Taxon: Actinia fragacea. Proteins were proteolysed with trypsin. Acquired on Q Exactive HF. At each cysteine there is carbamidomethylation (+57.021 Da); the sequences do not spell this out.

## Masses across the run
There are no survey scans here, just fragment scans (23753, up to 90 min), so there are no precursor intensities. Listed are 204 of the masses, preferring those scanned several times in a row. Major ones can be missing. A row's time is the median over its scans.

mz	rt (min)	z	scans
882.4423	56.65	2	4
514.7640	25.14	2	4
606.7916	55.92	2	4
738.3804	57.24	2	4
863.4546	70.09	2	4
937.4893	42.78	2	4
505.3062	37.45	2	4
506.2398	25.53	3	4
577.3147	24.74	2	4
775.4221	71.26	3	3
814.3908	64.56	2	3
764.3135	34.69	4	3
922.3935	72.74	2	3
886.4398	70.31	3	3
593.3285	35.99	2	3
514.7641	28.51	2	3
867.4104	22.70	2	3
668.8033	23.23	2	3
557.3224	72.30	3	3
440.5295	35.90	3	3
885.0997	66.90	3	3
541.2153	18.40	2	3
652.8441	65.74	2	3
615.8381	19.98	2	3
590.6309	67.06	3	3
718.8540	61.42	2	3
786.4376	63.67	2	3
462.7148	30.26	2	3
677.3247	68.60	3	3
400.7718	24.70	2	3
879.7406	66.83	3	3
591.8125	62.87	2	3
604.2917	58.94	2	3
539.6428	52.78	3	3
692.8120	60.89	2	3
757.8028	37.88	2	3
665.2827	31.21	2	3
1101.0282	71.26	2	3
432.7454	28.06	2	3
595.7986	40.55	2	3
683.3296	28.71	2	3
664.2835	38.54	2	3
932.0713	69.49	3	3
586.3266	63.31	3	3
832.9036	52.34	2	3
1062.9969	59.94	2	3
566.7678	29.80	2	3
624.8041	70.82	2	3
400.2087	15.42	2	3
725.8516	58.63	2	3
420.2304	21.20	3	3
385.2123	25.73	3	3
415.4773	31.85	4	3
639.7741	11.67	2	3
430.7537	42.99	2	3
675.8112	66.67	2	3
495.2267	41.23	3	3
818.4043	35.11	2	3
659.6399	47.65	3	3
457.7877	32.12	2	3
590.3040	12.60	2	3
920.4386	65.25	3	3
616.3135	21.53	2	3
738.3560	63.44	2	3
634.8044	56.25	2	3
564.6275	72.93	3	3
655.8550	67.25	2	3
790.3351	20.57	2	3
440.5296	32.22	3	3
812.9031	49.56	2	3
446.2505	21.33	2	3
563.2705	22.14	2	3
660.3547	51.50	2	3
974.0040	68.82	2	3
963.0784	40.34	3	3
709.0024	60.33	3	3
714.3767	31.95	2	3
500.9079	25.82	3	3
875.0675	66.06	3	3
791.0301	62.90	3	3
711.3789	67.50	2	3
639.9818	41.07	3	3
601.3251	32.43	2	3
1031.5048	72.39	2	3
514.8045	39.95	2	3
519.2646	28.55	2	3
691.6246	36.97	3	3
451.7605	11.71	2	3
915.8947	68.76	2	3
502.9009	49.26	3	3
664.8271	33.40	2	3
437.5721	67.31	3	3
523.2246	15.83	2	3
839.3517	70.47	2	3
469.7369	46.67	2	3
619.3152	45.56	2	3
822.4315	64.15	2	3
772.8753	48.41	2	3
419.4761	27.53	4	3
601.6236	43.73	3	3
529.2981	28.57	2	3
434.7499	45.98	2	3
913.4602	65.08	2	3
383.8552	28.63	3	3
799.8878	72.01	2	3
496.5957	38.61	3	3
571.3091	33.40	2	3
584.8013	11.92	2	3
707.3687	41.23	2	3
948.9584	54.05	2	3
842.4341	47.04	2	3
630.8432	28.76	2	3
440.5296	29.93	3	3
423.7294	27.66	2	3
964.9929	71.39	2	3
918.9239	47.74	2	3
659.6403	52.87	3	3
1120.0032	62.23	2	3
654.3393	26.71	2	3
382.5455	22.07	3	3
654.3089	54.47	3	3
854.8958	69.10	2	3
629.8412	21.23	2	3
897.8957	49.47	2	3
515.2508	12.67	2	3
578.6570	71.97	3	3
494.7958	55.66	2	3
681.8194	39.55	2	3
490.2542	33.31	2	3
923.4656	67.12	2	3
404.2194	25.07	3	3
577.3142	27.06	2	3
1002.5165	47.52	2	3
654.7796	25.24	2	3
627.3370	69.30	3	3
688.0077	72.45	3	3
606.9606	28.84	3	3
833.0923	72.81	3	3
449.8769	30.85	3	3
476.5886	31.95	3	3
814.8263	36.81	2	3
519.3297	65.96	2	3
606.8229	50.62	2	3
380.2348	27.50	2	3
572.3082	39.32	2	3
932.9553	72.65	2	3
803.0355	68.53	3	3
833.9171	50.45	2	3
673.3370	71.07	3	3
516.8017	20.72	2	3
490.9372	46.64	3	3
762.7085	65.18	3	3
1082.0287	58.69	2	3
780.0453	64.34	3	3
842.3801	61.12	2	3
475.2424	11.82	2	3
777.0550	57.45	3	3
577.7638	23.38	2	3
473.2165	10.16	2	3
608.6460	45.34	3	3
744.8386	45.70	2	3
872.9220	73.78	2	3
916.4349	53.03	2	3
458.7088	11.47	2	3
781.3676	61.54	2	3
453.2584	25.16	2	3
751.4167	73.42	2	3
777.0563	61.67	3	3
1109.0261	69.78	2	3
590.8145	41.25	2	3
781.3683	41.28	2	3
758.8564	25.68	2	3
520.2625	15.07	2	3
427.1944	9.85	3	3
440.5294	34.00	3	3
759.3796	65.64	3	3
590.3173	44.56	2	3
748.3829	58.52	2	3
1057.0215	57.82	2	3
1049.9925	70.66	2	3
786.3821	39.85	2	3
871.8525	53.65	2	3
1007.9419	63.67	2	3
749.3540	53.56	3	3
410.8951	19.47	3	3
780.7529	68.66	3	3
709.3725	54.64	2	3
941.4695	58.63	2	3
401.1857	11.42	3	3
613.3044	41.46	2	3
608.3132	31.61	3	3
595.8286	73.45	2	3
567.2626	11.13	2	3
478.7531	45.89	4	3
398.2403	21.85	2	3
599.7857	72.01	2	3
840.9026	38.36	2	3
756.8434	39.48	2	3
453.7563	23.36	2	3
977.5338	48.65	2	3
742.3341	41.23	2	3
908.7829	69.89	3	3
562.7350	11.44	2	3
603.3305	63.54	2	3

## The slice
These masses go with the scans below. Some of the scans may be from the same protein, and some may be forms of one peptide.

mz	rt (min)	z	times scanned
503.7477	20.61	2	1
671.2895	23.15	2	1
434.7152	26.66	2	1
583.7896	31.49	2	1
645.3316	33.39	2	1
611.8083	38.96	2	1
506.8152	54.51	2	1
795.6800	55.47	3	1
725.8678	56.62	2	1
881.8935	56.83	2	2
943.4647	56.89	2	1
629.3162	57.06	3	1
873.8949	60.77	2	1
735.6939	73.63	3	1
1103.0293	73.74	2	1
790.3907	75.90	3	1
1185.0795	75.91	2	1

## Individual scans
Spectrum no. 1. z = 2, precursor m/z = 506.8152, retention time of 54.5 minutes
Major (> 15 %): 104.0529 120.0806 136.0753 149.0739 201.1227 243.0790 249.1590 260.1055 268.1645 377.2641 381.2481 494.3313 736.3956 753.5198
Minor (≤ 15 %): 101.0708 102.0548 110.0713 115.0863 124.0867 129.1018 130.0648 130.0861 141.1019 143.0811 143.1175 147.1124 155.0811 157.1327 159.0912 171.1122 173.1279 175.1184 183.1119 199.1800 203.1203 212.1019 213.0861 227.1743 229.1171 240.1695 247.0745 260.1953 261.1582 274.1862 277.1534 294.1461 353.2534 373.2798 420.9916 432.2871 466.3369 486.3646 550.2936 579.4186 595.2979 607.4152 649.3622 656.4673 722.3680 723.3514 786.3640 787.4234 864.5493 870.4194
Ion assignments:
147.11,y(1)
260.20,y(2)
373.28,y(3)
486.36,y(4)
656.47,y(6)
753.52,y(7)
377.26,y(7)^2+
260.11,b(2)
129.10,y(1)-H2O
130.09,y(1)-NH3
864.55,y(8)-NH3
243.08,b(2)-NH3
268.16,int PGI
381.25,int PGII
494.33,int PGIIL
607.42,int PGIILL
101.07,Q immonium
104.05,M immonium
Top hit: MQPGIILLK
Probability: 99%

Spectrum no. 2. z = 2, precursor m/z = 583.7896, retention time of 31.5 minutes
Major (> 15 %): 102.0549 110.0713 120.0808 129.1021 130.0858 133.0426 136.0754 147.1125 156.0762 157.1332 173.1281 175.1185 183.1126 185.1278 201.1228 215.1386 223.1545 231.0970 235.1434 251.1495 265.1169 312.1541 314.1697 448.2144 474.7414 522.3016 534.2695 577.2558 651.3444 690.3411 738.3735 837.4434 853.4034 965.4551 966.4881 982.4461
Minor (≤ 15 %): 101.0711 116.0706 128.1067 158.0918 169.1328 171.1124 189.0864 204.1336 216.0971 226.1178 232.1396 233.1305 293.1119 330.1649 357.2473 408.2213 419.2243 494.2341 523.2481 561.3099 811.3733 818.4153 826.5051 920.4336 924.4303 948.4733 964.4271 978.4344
Ion assignments:
175.12,y(1)
232.14,y(2)
448.21,y(4)
577.26,y(5)
690.34,y(6)
853.40,y(7)
982.45,y(8)
185.13,b(2)
314.17,b(3)
158.09,y(1)-NH3
964.43,y(8)-H2O
157.13,a(2)
312.15,int IES-H2O
330.16,int IES
102.05,E immonium
136.08,Y immonium
Top hit: AIEYIESEGR
Probability: 99%

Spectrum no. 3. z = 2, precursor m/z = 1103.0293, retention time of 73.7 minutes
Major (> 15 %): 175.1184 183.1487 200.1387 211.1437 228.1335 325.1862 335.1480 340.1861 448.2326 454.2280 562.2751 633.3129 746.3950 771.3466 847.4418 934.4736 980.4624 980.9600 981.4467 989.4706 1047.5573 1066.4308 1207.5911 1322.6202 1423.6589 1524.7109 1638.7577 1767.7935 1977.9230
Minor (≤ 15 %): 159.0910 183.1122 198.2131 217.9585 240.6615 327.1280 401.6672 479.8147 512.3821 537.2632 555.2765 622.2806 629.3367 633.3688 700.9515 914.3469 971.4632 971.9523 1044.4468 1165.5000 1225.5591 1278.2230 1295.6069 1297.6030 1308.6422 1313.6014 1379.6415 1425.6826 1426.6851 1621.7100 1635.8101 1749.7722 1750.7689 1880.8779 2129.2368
Ion assignments:
175.12,y(1)
335.15,y(2)
448.23,y(3)
562.28,y(4)
633.31,y(5)
746.40,y(6)
847.44,y(7)
934.47,y(8)
1047.56,y(9)
1207.59,y(10)
1322.62,y(11)
1423.66,y(12)
1524.71,y(13)
1638.76,y(14)
1767.79,y(15)
1880.88,y(16)
1977.92,y(17)
989.47,y(17)^2+
228.13,b(2)
325.19,b(3)
1749.77,y(15)-H2O
1750.77,y(15)-NH3
980.96,y(17)-NH3^2+
980.46,b(9)-H2O
981.45,b(9)-NH3
200.14,a(2)
183.15,int LP-CO
211.14,int LP
340.19,int PIE
454.23,int PIEN
555.28,int PIENT
Top hit: NLPIENTTDCLSTLANLCR
Probability: 90%

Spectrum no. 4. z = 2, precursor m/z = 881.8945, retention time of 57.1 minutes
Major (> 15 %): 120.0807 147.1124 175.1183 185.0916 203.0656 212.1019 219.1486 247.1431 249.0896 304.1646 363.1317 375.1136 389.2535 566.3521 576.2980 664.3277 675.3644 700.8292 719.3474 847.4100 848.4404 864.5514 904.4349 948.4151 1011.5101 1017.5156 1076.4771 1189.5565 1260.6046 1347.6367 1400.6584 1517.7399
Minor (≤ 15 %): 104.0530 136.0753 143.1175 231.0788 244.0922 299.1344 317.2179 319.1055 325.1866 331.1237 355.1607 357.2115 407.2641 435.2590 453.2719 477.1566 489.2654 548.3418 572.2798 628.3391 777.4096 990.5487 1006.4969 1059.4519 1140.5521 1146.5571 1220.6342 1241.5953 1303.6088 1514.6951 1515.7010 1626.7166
Ion assignments:
175.12,y(1)
572.28,y(4)
719.35,y(5)
948.42,y(7)
1076.48,y(8)
1189.56,y(9)
1303.61,y(10)
1400.66,y(11)
700.83,y(11)^2+
1514.70,y(12)
249.09,b(2)
363.13,b(3)
1059.45,y(8)-NH3
185.09,b(2)-CH4SO
231.08,b(2)-H2O
299.13,b(3)-CH4SO
325.19,int PNI
104.05,M immonium
120.08,F immonium
136.08,Y immonium
1515.70,y(12) 13C
Top hit: M(+15.99)TNPNIQNDFSYFR
Probability: 99%
Probable second peptide in the scan: FVGLSNELGGDVSDQVK (2+), giving y(1) 147.11, b(2) 247.14, b(3) 304.16, y(4) 489.27, y(5) 576.30, y(6) 675.36, y(8) 847.41, y(9) 904.43, y(10) 1017.52, y(11) 1146.56, y(12) 1260.60, y(13) 1347.64, y(15) 1517.74

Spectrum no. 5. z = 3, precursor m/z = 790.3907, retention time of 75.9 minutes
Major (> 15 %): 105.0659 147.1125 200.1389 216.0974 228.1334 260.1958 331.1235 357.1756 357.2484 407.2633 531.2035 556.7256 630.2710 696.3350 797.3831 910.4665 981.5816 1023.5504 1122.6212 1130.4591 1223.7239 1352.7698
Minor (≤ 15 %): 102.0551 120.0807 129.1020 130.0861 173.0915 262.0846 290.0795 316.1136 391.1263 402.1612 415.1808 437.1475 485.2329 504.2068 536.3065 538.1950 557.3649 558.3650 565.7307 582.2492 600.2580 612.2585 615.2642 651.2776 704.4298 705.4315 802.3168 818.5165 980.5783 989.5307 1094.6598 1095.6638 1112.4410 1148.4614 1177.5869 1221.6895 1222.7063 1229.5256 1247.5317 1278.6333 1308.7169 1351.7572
Ion assignments:
147.11,y(1)
260.20,y(2)
407.26,y(3)
536.31,y(4)
696.34,y(5)
797.38,y(6)
910.47,y(7)
1023.55,y(8)
1122.62,y(9)
1221.69,y(10)
1308.72,y(11)
216.10,b(2)
331.12,b(3)
402.16,b(4)
531.20,b(5)
630.27,b(6)
802.32,b(8)
1148.46,b(12)
1247.53,b(13)
129.10,y(1)-H2O
130.09,y(1)-NH3
612.26,b(6)-H2O
1130.46,b(12)-H2O
1229.53,b(13)-H2O
262.08,int TC
290.08,int CE
316.11,int DAE
391.13,int TCE
415.18,int DAEV
437.15,int CEF
504.21,int LTCE
538.20,int TCEF
102.06,E immonium
120.08,F immonium
Top hit: SQDAEVGDGTTSVVLLTCEFLK
Probability: 99%
Probable second peptide in the scan: NLEQIYLFSLPIK (2+), giving b(2) 228.13, b(3) 357.18, y(3) 357.25, b(4) 485.23, y(5) 557.36, y(6) 704.43, y(8) 980.58

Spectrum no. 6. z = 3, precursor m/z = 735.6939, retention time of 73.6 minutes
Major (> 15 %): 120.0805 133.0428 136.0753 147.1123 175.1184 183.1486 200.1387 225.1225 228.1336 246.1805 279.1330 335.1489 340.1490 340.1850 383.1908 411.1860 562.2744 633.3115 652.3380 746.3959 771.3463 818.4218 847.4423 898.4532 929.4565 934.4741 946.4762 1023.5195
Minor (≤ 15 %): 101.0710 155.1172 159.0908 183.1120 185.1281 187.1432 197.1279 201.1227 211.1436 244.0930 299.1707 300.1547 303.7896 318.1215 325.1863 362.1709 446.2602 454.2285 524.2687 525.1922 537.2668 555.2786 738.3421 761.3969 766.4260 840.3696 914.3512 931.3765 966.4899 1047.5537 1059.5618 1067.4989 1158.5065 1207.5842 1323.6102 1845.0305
The same neutral mass as scan 3, in a different charge state and at about the same time. Shared peaks include that scan's y(2), y(4), y(5), y(6), y(7), y(8), y(9) and y(10).
Ion assignments:
175.12,y(1)
335.15,y(2)
562.27,y(4)
633.31,y(5)
746.40,y(6)
847.44,y(7)
934.47,y(8)
1047.55,y(9)
1207.58,y(10)
228.13,b(2)
325.19,b(3)
1158.51,b(10)
318.12,y(2)-NH3
200.14,a(2)
299.17,int LAN
340.19,int PIE
454.23,int PIEN
555.28,int PIENT
133.04,C(cam) immonium
Top hit: NLPIENTTDCLSTLANLCR
Probability: 99%

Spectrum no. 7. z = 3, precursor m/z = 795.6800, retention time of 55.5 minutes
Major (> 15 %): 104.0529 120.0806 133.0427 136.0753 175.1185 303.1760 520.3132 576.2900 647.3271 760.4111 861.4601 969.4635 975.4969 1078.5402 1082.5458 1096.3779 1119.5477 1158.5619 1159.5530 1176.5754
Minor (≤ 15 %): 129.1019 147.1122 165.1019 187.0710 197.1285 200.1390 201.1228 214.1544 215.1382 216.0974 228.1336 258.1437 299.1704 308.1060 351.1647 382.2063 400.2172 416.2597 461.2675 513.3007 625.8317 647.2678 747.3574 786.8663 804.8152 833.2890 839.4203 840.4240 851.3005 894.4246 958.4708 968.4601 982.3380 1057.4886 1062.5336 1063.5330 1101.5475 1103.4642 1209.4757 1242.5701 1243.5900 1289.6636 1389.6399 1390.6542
Ion assignments:
175.12,y(1)
303.18,y(2)
416.26,y(3)
576.29,y(4)
647.33,y(5)
760.41,y(6)
861.46,y(7)
975.50,y(8)
1062.53,y(9)
1119.55,y(10)
1176.58,y(11)
1289.66,y(12)
187.07,b(2)
982.34,b(9)
1096.38,b(10)
1209.48,b(11)
958.47,y(8)-NH3
1101.55,y(10)-H2O
1158.56,y(11)-H2O
1159.55,y(11)-NH3
197.13,int TL-H2O
200.14,int NI-CO
215.14,int TL
216.10,int NT
228.13,int NI
400.22,int NTLA
104.05,M immonium
133.04,C(cam) immonium
1063.53,y(9) 13C
Top hit: EGICGSCAM(+15.99)NIGGSNTLACIQR
Probability: 90%

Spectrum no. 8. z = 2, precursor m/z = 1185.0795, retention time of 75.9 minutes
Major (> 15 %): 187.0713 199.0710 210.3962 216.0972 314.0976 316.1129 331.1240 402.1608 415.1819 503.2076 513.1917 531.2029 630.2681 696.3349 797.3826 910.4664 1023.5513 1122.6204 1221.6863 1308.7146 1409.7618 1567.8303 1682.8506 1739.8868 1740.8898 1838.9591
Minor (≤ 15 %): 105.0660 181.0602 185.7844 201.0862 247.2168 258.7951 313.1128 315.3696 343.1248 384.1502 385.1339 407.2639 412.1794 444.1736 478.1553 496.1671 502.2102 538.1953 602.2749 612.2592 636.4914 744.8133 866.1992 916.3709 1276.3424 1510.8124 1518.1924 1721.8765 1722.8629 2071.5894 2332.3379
The same neutral mass as scan 5, in a different charge state and at about the same time. The peaks in common include that scan's y(3), y(5), y(6), y(7), y(8), y(9), y(10) and y(11).
Ion assignments:
407.26,y(3)
696.33,y(5)
797.38,y(6)
910.47,y(7)
1023.55,y(8)
1122.62,y(9)
1221.69,y(10)
1308.71,y(11)
1409.76,y(12)
1510.81,y(13)
1567.83,y(14)
1682.85,y(15)
1739.89,y(16)
1838.96,y(17)
216.10,b(2)
331.12,b(3)
402.16,b(4)
531.20,b(5)
630.27,b(6)
1721.88,y(16)-H2O
1722.86,y(16)-NH3
199.07,b(2)-NH3
313.11,b(3)-H2O
314.10,b(3)-NH3
384.15,b(4)-H2O
385.13,b(4)-NH3
513.19,b(5)-H2O
612.26,b(6)-H2O
503.21,a(5)
602.27,a(6)
187.07,int DA
201.09,int AE
316.11,int DAE
415.18,int DAEV
444.17,int QDAE
538.20,int TCEF
1740.89,y(16) 13C
Top hit: SQDAEVGDGTTSVVLLTCEFLK
Probability: 99%

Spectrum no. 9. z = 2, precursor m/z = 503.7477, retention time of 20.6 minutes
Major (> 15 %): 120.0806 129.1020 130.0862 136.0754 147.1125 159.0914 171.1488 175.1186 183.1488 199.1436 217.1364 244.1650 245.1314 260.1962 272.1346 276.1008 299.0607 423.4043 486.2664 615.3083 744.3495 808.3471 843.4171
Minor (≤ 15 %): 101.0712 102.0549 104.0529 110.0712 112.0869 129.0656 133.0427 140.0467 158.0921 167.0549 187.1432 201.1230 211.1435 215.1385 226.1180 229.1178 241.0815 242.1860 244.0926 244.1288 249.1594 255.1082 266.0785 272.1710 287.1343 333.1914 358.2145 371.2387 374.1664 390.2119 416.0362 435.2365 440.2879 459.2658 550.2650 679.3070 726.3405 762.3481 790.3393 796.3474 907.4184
Ion assignments:
175.12,y(1)
435.24,y(3)
550.27,y(4)
679.31,y(5)
808.35,y(6)
907.42,y(7)
199.14,b(2)
158.09,y(1)-NH3
371.24,y(3)-CH4SO
486.27,y(4)-CH4SO
615.31,y(5)-CH4SO
744.35,y(6)-CH4SO
790.34,y(6)-H2O
843.42,y(7)-CH4SO
171.15,a(2)
102.05,E immonium
104.05,M immonium
112.09,R-NH3 immonium
Top hit: VVEEDLM(+15.99)R
Probability: 99%

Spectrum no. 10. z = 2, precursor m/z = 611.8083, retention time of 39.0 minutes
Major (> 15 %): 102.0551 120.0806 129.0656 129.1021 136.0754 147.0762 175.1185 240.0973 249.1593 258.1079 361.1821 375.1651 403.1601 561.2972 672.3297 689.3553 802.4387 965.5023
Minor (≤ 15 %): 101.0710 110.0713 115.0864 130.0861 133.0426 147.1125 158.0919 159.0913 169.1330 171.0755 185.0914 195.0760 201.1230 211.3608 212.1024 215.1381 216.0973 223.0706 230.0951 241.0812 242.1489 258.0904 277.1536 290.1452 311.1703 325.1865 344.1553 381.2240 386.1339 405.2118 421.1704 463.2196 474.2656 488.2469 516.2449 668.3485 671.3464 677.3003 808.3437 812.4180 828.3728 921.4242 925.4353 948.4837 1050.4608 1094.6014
Ion assignments:
175.12,y(1)
290.15,y(2)
361.18,y(3)
474.27,y(4)
561.30,y(5)
689.36,y(6)
802.44,y(7)
965.50,y(8)
258.11,b(2)
421.17,b(3)
158.09,y(1)-NH3
344.16,y(3)-NH3
671.35,y(6)-H2O
672.33,y(6)-NH3
948.48,y(8)-NH3
240.10,b(2)-H2O
241.08,b(2)-NH3
403.16,b(3)-H2O
516.24,b(4)-H2O
102.06,a(1)
201.12,int SI
216.10,int QS
242.15,int LQ
249.16,int YL-CO
277.15,int YL
405.21,int QYL
101.07,Q immonium
136.08,Y immonium
Top hit: EQYLQSIADR
Probability: 99%

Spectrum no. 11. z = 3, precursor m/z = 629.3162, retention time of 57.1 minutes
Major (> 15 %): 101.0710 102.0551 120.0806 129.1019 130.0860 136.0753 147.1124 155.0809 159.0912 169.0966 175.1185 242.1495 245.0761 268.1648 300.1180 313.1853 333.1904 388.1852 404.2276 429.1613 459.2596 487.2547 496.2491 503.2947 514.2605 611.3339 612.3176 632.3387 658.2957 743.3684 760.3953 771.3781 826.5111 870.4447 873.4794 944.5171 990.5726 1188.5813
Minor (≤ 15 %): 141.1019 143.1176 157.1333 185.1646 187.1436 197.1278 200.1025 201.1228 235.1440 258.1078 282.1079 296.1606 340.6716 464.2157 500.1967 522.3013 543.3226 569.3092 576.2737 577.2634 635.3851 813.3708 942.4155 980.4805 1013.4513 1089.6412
Ion assignments:
147.11,y(1)
333.19,y(2)
404.23,y(3)
503.29,y(4)
632.34,y(5)
760.40,y(6)
873.48,y(7)
944.52,y(8)
1188.58,y(10)
200.10,b(2)
313.19,b(3)
514.26,b(5)
813.37,b(8)
942.42,b(9)
1013.45,b(10)
129.10,y(1)-H2O
130.09,y(1)-NH3
743.37,y(6)-NH3
296.16,b(3)-NH3
496.25,b(5)-H2O
101.07,a(1)
282.11,int PSD-H2O
300.12,int PSD
429.16,int PSDE
500.20,int PSDEA
102.06,E immonium
159.09,W immonium
Top hit: QAISNPSDEALQEVAWK
Probability: 99%

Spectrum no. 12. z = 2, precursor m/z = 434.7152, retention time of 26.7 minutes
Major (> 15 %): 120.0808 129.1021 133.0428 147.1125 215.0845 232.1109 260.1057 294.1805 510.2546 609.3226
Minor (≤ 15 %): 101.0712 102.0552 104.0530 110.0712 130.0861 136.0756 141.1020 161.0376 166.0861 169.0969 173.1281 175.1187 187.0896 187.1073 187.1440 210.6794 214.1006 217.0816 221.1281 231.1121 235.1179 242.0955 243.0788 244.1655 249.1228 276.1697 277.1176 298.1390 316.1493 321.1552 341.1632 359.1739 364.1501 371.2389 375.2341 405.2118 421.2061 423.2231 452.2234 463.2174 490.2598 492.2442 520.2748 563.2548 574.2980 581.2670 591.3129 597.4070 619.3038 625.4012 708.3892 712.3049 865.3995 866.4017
Ion assignments:
147.11,y(1)
294.18,y(2)
423.22,y(3)
510.25,y(4)
609.32,y(5)
708.39,y(6)
260.11,b(2)
359.17,b(3)
129.10,y(1)-H2O
130.09,y(1)-NH3
276.17,y(2)-H2O
405.21,y(3)-H2O
492.24,y(4)-H2O
591.31,y(5)-H2O
242.10,b(2)-H2O
341.16,b(3)-H2O
133.04,a(1)
232.11,a(2)
169.10,int VS-H2O
187.11,int VS
217.08,int SE
249.12,int EF-CO
277.12,int EF
298.14,int VSE-H2O
316.15,int VSE
364.15,int SEF
463.22,int VSEF
102.06,E immonium
120.08,F immonium
Top hit: CVVSEFK
Probability: 99%

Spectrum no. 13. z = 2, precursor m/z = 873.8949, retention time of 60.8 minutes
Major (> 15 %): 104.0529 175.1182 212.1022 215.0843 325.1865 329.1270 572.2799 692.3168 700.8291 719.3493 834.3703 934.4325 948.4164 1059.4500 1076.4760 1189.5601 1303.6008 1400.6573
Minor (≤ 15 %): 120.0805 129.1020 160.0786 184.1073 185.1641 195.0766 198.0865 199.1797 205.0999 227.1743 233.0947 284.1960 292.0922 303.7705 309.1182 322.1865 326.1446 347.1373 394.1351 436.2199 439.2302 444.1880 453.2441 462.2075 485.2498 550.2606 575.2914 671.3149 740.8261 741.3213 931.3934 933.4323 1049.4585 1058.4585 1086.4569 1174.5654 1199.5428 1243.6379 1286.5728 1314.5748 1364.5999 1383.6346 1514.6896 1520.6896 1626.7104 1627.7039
Compared with scan 4, this peptide measures about 16.00 Da lighter. The peaks in common include scan 4's y(5), y(7), y(8), y(9), y(10), y(11), y(11)^2+ and y(12). Moved by the same mass: scan 4's b(2) to 233.09, b(3) to 347.14.
Ion assignments:
175.12,y(1)
322.19,y(2)
485.25,y(3)
572.28,y(4)
719.35,y(5)
834.37,y(6)
948.42,y(7)
1076.48,y(8)
1189.56,y(9)
1303.60,y(10)
1400.66,y(11)
700.83,y(11)^2+
1514.69,y(12)
233.09,b(2)
347.14,b(3)
444.19,b(4)
671.31,b(6)
931.39,y(7)-NH3
1058.46,y(8)-H2O
1059.45,y(8)-NH3
1286.57,y(10)-NH3
1383.63,y(11)-NH3
692.32,y(11)-NH3^2+
215.08,b(2)-H2O
329.13,b(3)-H2O
205.10,a(2)
184.11,int NP-CO
212.10,int NP
325.19,int PNI
326.14,int NPN
439.23,int NPNI
453.24,int PNIQ
104.05,M immonium
120.08,F immonium
Top hit: MTNPNIQNDFSYFR
Probability: 99%

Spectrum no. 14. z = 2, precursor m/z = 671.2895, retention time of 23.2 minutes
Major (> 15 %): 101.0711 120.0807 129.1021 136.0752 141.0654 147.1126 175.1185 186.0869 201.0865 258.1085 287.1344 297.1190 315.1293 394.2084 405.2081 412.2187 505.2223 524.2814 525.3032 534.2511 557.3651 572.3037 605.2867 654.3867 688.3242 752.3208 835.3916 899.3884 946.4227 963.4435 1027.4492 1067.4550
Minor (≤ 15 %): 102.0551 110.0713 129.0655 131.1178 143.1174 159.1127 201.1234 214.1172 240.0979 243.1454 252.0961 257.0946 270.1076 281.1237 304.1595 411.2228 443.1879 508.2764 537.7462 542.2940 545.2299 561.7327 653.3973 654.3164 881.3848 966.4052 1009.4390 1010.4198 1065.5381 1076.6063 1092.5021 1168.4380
Ion assignments:
175.12,y(1)
304.16,y(2)
405.21,y(3)
534.25,y(4)
605.29,y(5)
752.32,y(6)
899.39,y(7)
1027.45,y(8)
186.09,b(3)
315.13,b(4)
443.19,b(5)
287.13,y(2)-NH3
688.32,y(6)-CH4SO
835.39,y(7)-CH4SO
881.38,y(7)-H2O
1009.44,y(8)-H2O
1010.42,y(8)-NH3
505.22,y(8)-H2O^2+
297.12,b(4)-H2O
129.07,int GA
201.09,int AE
240.10,int EQ-H2O
258.11,int EQ
101.07,Q immonium
102.06,E immonium
120.08,F immonium
Top hit: GGAEQFM(+15.99)AETER
Probability: 99%

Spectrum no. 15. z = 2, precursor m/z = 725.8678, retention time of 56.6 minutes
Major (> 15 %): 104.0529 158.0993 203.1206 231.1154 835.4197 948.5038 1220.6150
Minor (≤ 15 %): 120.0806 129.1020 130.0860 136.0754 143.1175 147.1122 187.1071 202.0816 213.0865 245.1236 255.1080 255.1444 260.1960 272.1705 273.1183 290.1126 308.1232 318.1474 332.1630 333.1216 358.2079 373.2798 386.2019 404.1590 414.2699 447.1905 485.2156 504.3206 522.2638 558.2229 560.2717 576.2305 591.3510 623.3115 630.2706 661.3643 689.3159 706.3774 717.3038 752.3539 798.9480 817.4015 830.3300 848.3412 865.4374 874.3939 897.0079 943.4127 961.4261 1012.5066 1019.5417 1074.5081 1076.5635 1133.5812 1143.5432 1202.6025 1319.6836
Ion assignments:
147.11,y(1)
260.20,y(2)
373.28,y(3)
504.32,y(4)
591.35,y(5)
706.38,y(6)
835.42,y(7)
948.50,y(8)
1019.54,y(9)
1076.56,y(10)
1133.58,y(11)
1220.62,y(12)
1319.68,y(13)
231.12,b(2)
318.15,b(3)
129.10,y(1)-H2O
130.09,y(1)-NH3
1202.60,y(12)-H2O
485.22,b(6)-H2O
203.12,a(2)
187.11,int VS
202.08,int SGG
273.12,int SGGA
332.16,int SML
447.19,int DSML
104.05,M immonium
Top hit: MVSGGALEDSMLIK
Probability: 99%

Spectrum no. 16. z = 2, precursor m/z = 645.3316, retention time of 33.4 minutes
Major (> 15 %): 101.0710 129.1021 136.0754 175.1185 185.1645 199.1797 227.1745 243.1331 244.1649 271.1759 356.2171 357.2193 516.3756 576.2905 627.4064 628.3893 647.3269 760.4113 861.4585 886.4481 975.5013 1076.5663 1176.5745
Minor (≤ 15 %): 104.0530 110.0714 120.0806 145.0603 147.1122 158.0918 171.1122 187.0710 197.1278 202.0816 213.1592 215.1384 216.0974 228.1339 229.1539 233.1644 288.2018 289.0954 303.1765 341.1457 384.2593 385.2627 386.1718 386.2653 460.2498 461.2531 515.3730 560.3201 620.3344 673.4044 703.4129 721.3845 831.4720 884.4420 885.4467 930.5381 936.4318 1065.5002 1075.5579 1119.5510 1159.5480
Compared with scan 7, the neutral mass is about 1095.37 Da lighter. Shared peaks include scan 7's y(2), y(4), y(5), y(6), y(7), y(8), y(10) and y(11).
Ion assignments:
175.12,y(1)
303.18,y(2)
576.29,y(4)
647.33,y(5)
760.41,y(6)
861.46,y(7)
975.50,y(8)
1119.55,y(10)
1176.57,y(11)
171.11,b(2)
228.13,b(3)
158.09,y(1)-NH3
1159.55,y(11)-NH3
202.08,int GGS
101.07,Q immonium
Top hit: IGGSNTLACIQR
Probability: 99%

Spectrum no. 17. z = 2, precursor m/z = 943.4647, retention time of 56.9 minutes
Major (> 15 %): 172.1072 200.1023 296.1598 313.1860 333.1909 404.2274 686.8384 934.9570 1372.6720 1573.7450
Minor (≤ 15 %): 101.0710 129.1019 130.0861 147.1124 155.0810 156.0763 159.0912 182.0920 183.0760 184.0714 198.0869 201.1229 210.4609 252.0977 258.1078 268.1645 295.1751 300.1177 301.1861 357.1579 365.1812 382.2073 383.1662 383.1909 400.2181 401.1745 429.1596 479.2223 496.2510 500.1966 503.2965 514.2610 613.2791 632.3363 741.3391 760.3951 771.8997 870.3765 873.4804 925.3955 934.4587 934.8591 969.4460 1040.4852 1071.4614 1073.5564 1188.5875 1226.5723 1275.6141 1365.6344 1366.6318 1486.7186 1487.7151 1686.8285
Same neutral mass as scan 11, in a different charge state and at about the same time. The peaks in common include scan 11's y(1), y(2), y(3), y(4), y(5), y(6), y(7) and y(10).
Ion assignments:
147.11,y(1)
333.19,y(2)
404.23,y(3)
503.30,y(4)
632.34,y(5)
760.40,y(6)
873.48,y(7)
1073.56,y(9)
1188.59,y(10)
1275.61,y(11)
1372.67,y(12)
686.84,y(12)^2+
1486.72,y(13)
1573.75,y(14)
1686.83,y(15)
200.10,b(2)
313.19,b(3)
400.22,b(4)
514.26,b(5)
129.10,y(1)-H2O
130.09,y(1)-NH3
182.09,b(2)-H2O
183.08,b(2)-NH3
295.18,b(3)-H2O
296.16,b(3)-NH3
382.21,b(4)-H2O
383.19,b(4)-NH3
496.25,b(5)-H2O
925.40,b(9)-NH3
1365.63,b(13)-H2O
101.07,a(1)
172.11,a(2)
934.46,p-H2O^2+
934.96,p-NH3^2+
201.12,int IS
258.11,int QE
300.12,int PSD
429.16,int PSDE
500.20,int PSDEA
613.28,int PSDEAL
159.09,W immonium
1366.63,b(13)-H2O 13C
1487.72,y(13) 13C
Top hit: QAISNPSDEALQEVAWK
Probability: 99%

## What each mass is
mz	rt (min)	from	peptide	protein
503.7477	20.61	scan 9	VVEEDLM(+15.99)R	T-complex protein 1 subunit eta (A0A6P8IK41)
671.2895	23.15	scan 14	GGAEQFM(+15.99)AETER	T-complex protein 1 subunit eta (A0A6P8IK41)
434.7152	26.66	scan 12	CVVSEFK	Mammalian ependymin-related protein 1-like (A0A6P8I695)
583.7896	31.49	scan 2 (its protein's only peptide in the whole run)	AIEYIESEGR	Rho GTPase-activating protein 5-like isoform X1 (A0A6P8IB85) (rests on one peptide)
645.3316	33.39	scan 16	IGGSNTLACIQR	Succinate dehydrogenase [ubiquinone] iron-sulfur subunit, mitochondrial (A0A6P8IP57)
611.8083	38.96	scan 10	EQYLQSIADR	Succinate dehydrogenase [ubiquinone] iron-sulfur subunit, mitochondrial (A0A6P8IP57)
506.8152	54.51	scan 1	MQPGIILLK	T-complex protein 1 subunit eta (A0A6P8IK41)
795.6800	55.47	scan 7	EGICGSCAM(+15.99)NIGGSNTLACIQR	Succinate dehydrogenase [ubiquinone] iron-sulfur subunit, mitochondrial (A0A6P8IP57)
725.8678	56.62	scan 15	MVSGGALEDSMLIK	T-complex protein 1 subunit eta (A0A6P8IK41)
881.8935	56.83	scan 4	M(+15.99)TNPNIQNDFSYFR	Protein FAM49B-like (A0A6P8I001)
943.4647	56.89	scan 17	QAISNPSDEALQEVAWK	Protein FAM49B-like (A0A6P8I001)
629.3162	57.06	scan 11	QAISNPSDEALQEVAWK	Protein FAM49B-like (A0A6P8I001)
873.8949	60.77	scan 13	MTNPNIQNDFSYFR	Protein FAM49B-like (A0A6P8I001)
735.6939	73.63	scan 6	NLPIENTTDCLSTLANLCR	Protein FAM49B-like (A0A6P8I001)
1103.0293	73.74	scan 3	NLPIENTTDCLSTLANLCR	Protein FAM49B-like (A0A6P8I001)
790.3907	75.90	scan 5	SQDAEVGDGTTSVVLLTCEFLK	T-complex protein 1 subunit eta (A0A6P8IK41)
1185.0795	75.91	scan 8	SQDAEVGDGTTSVVLLTCEFLK	T-complex protein 1 subunit eta (A0A6P8IK41)

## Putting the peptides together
- Scans 1, 5, 8, 9, 14 and 15: 5 peptides of T-complex protein 1 subunit eta (LOC116302200, A0A6P8IK41, Actinia tenebrosa). These scans cover residues 1-9, 84-105, 198-211, 313-320 and 375-386 of its 546 residues.
- Scans 3, 4, 6, 11, 13 and 17: 3 peptides of Protein FAM49B-like (LOC116296881, A0A6P8I001, Actinia tenebrosa). These scans cover residues 66-82, 148-161 and 214-232 of its 324 residues.
- Scans 7, 10 and 16: 3 peptides of Succinate dehydrogenase [ubiquinone] iron-sulfur subunit, mitochondrial (LOC116303256, A0A6P8IP57, Actinia tenebrosa). These scans cover residues 96-117 and 169-178 of its 285 residues.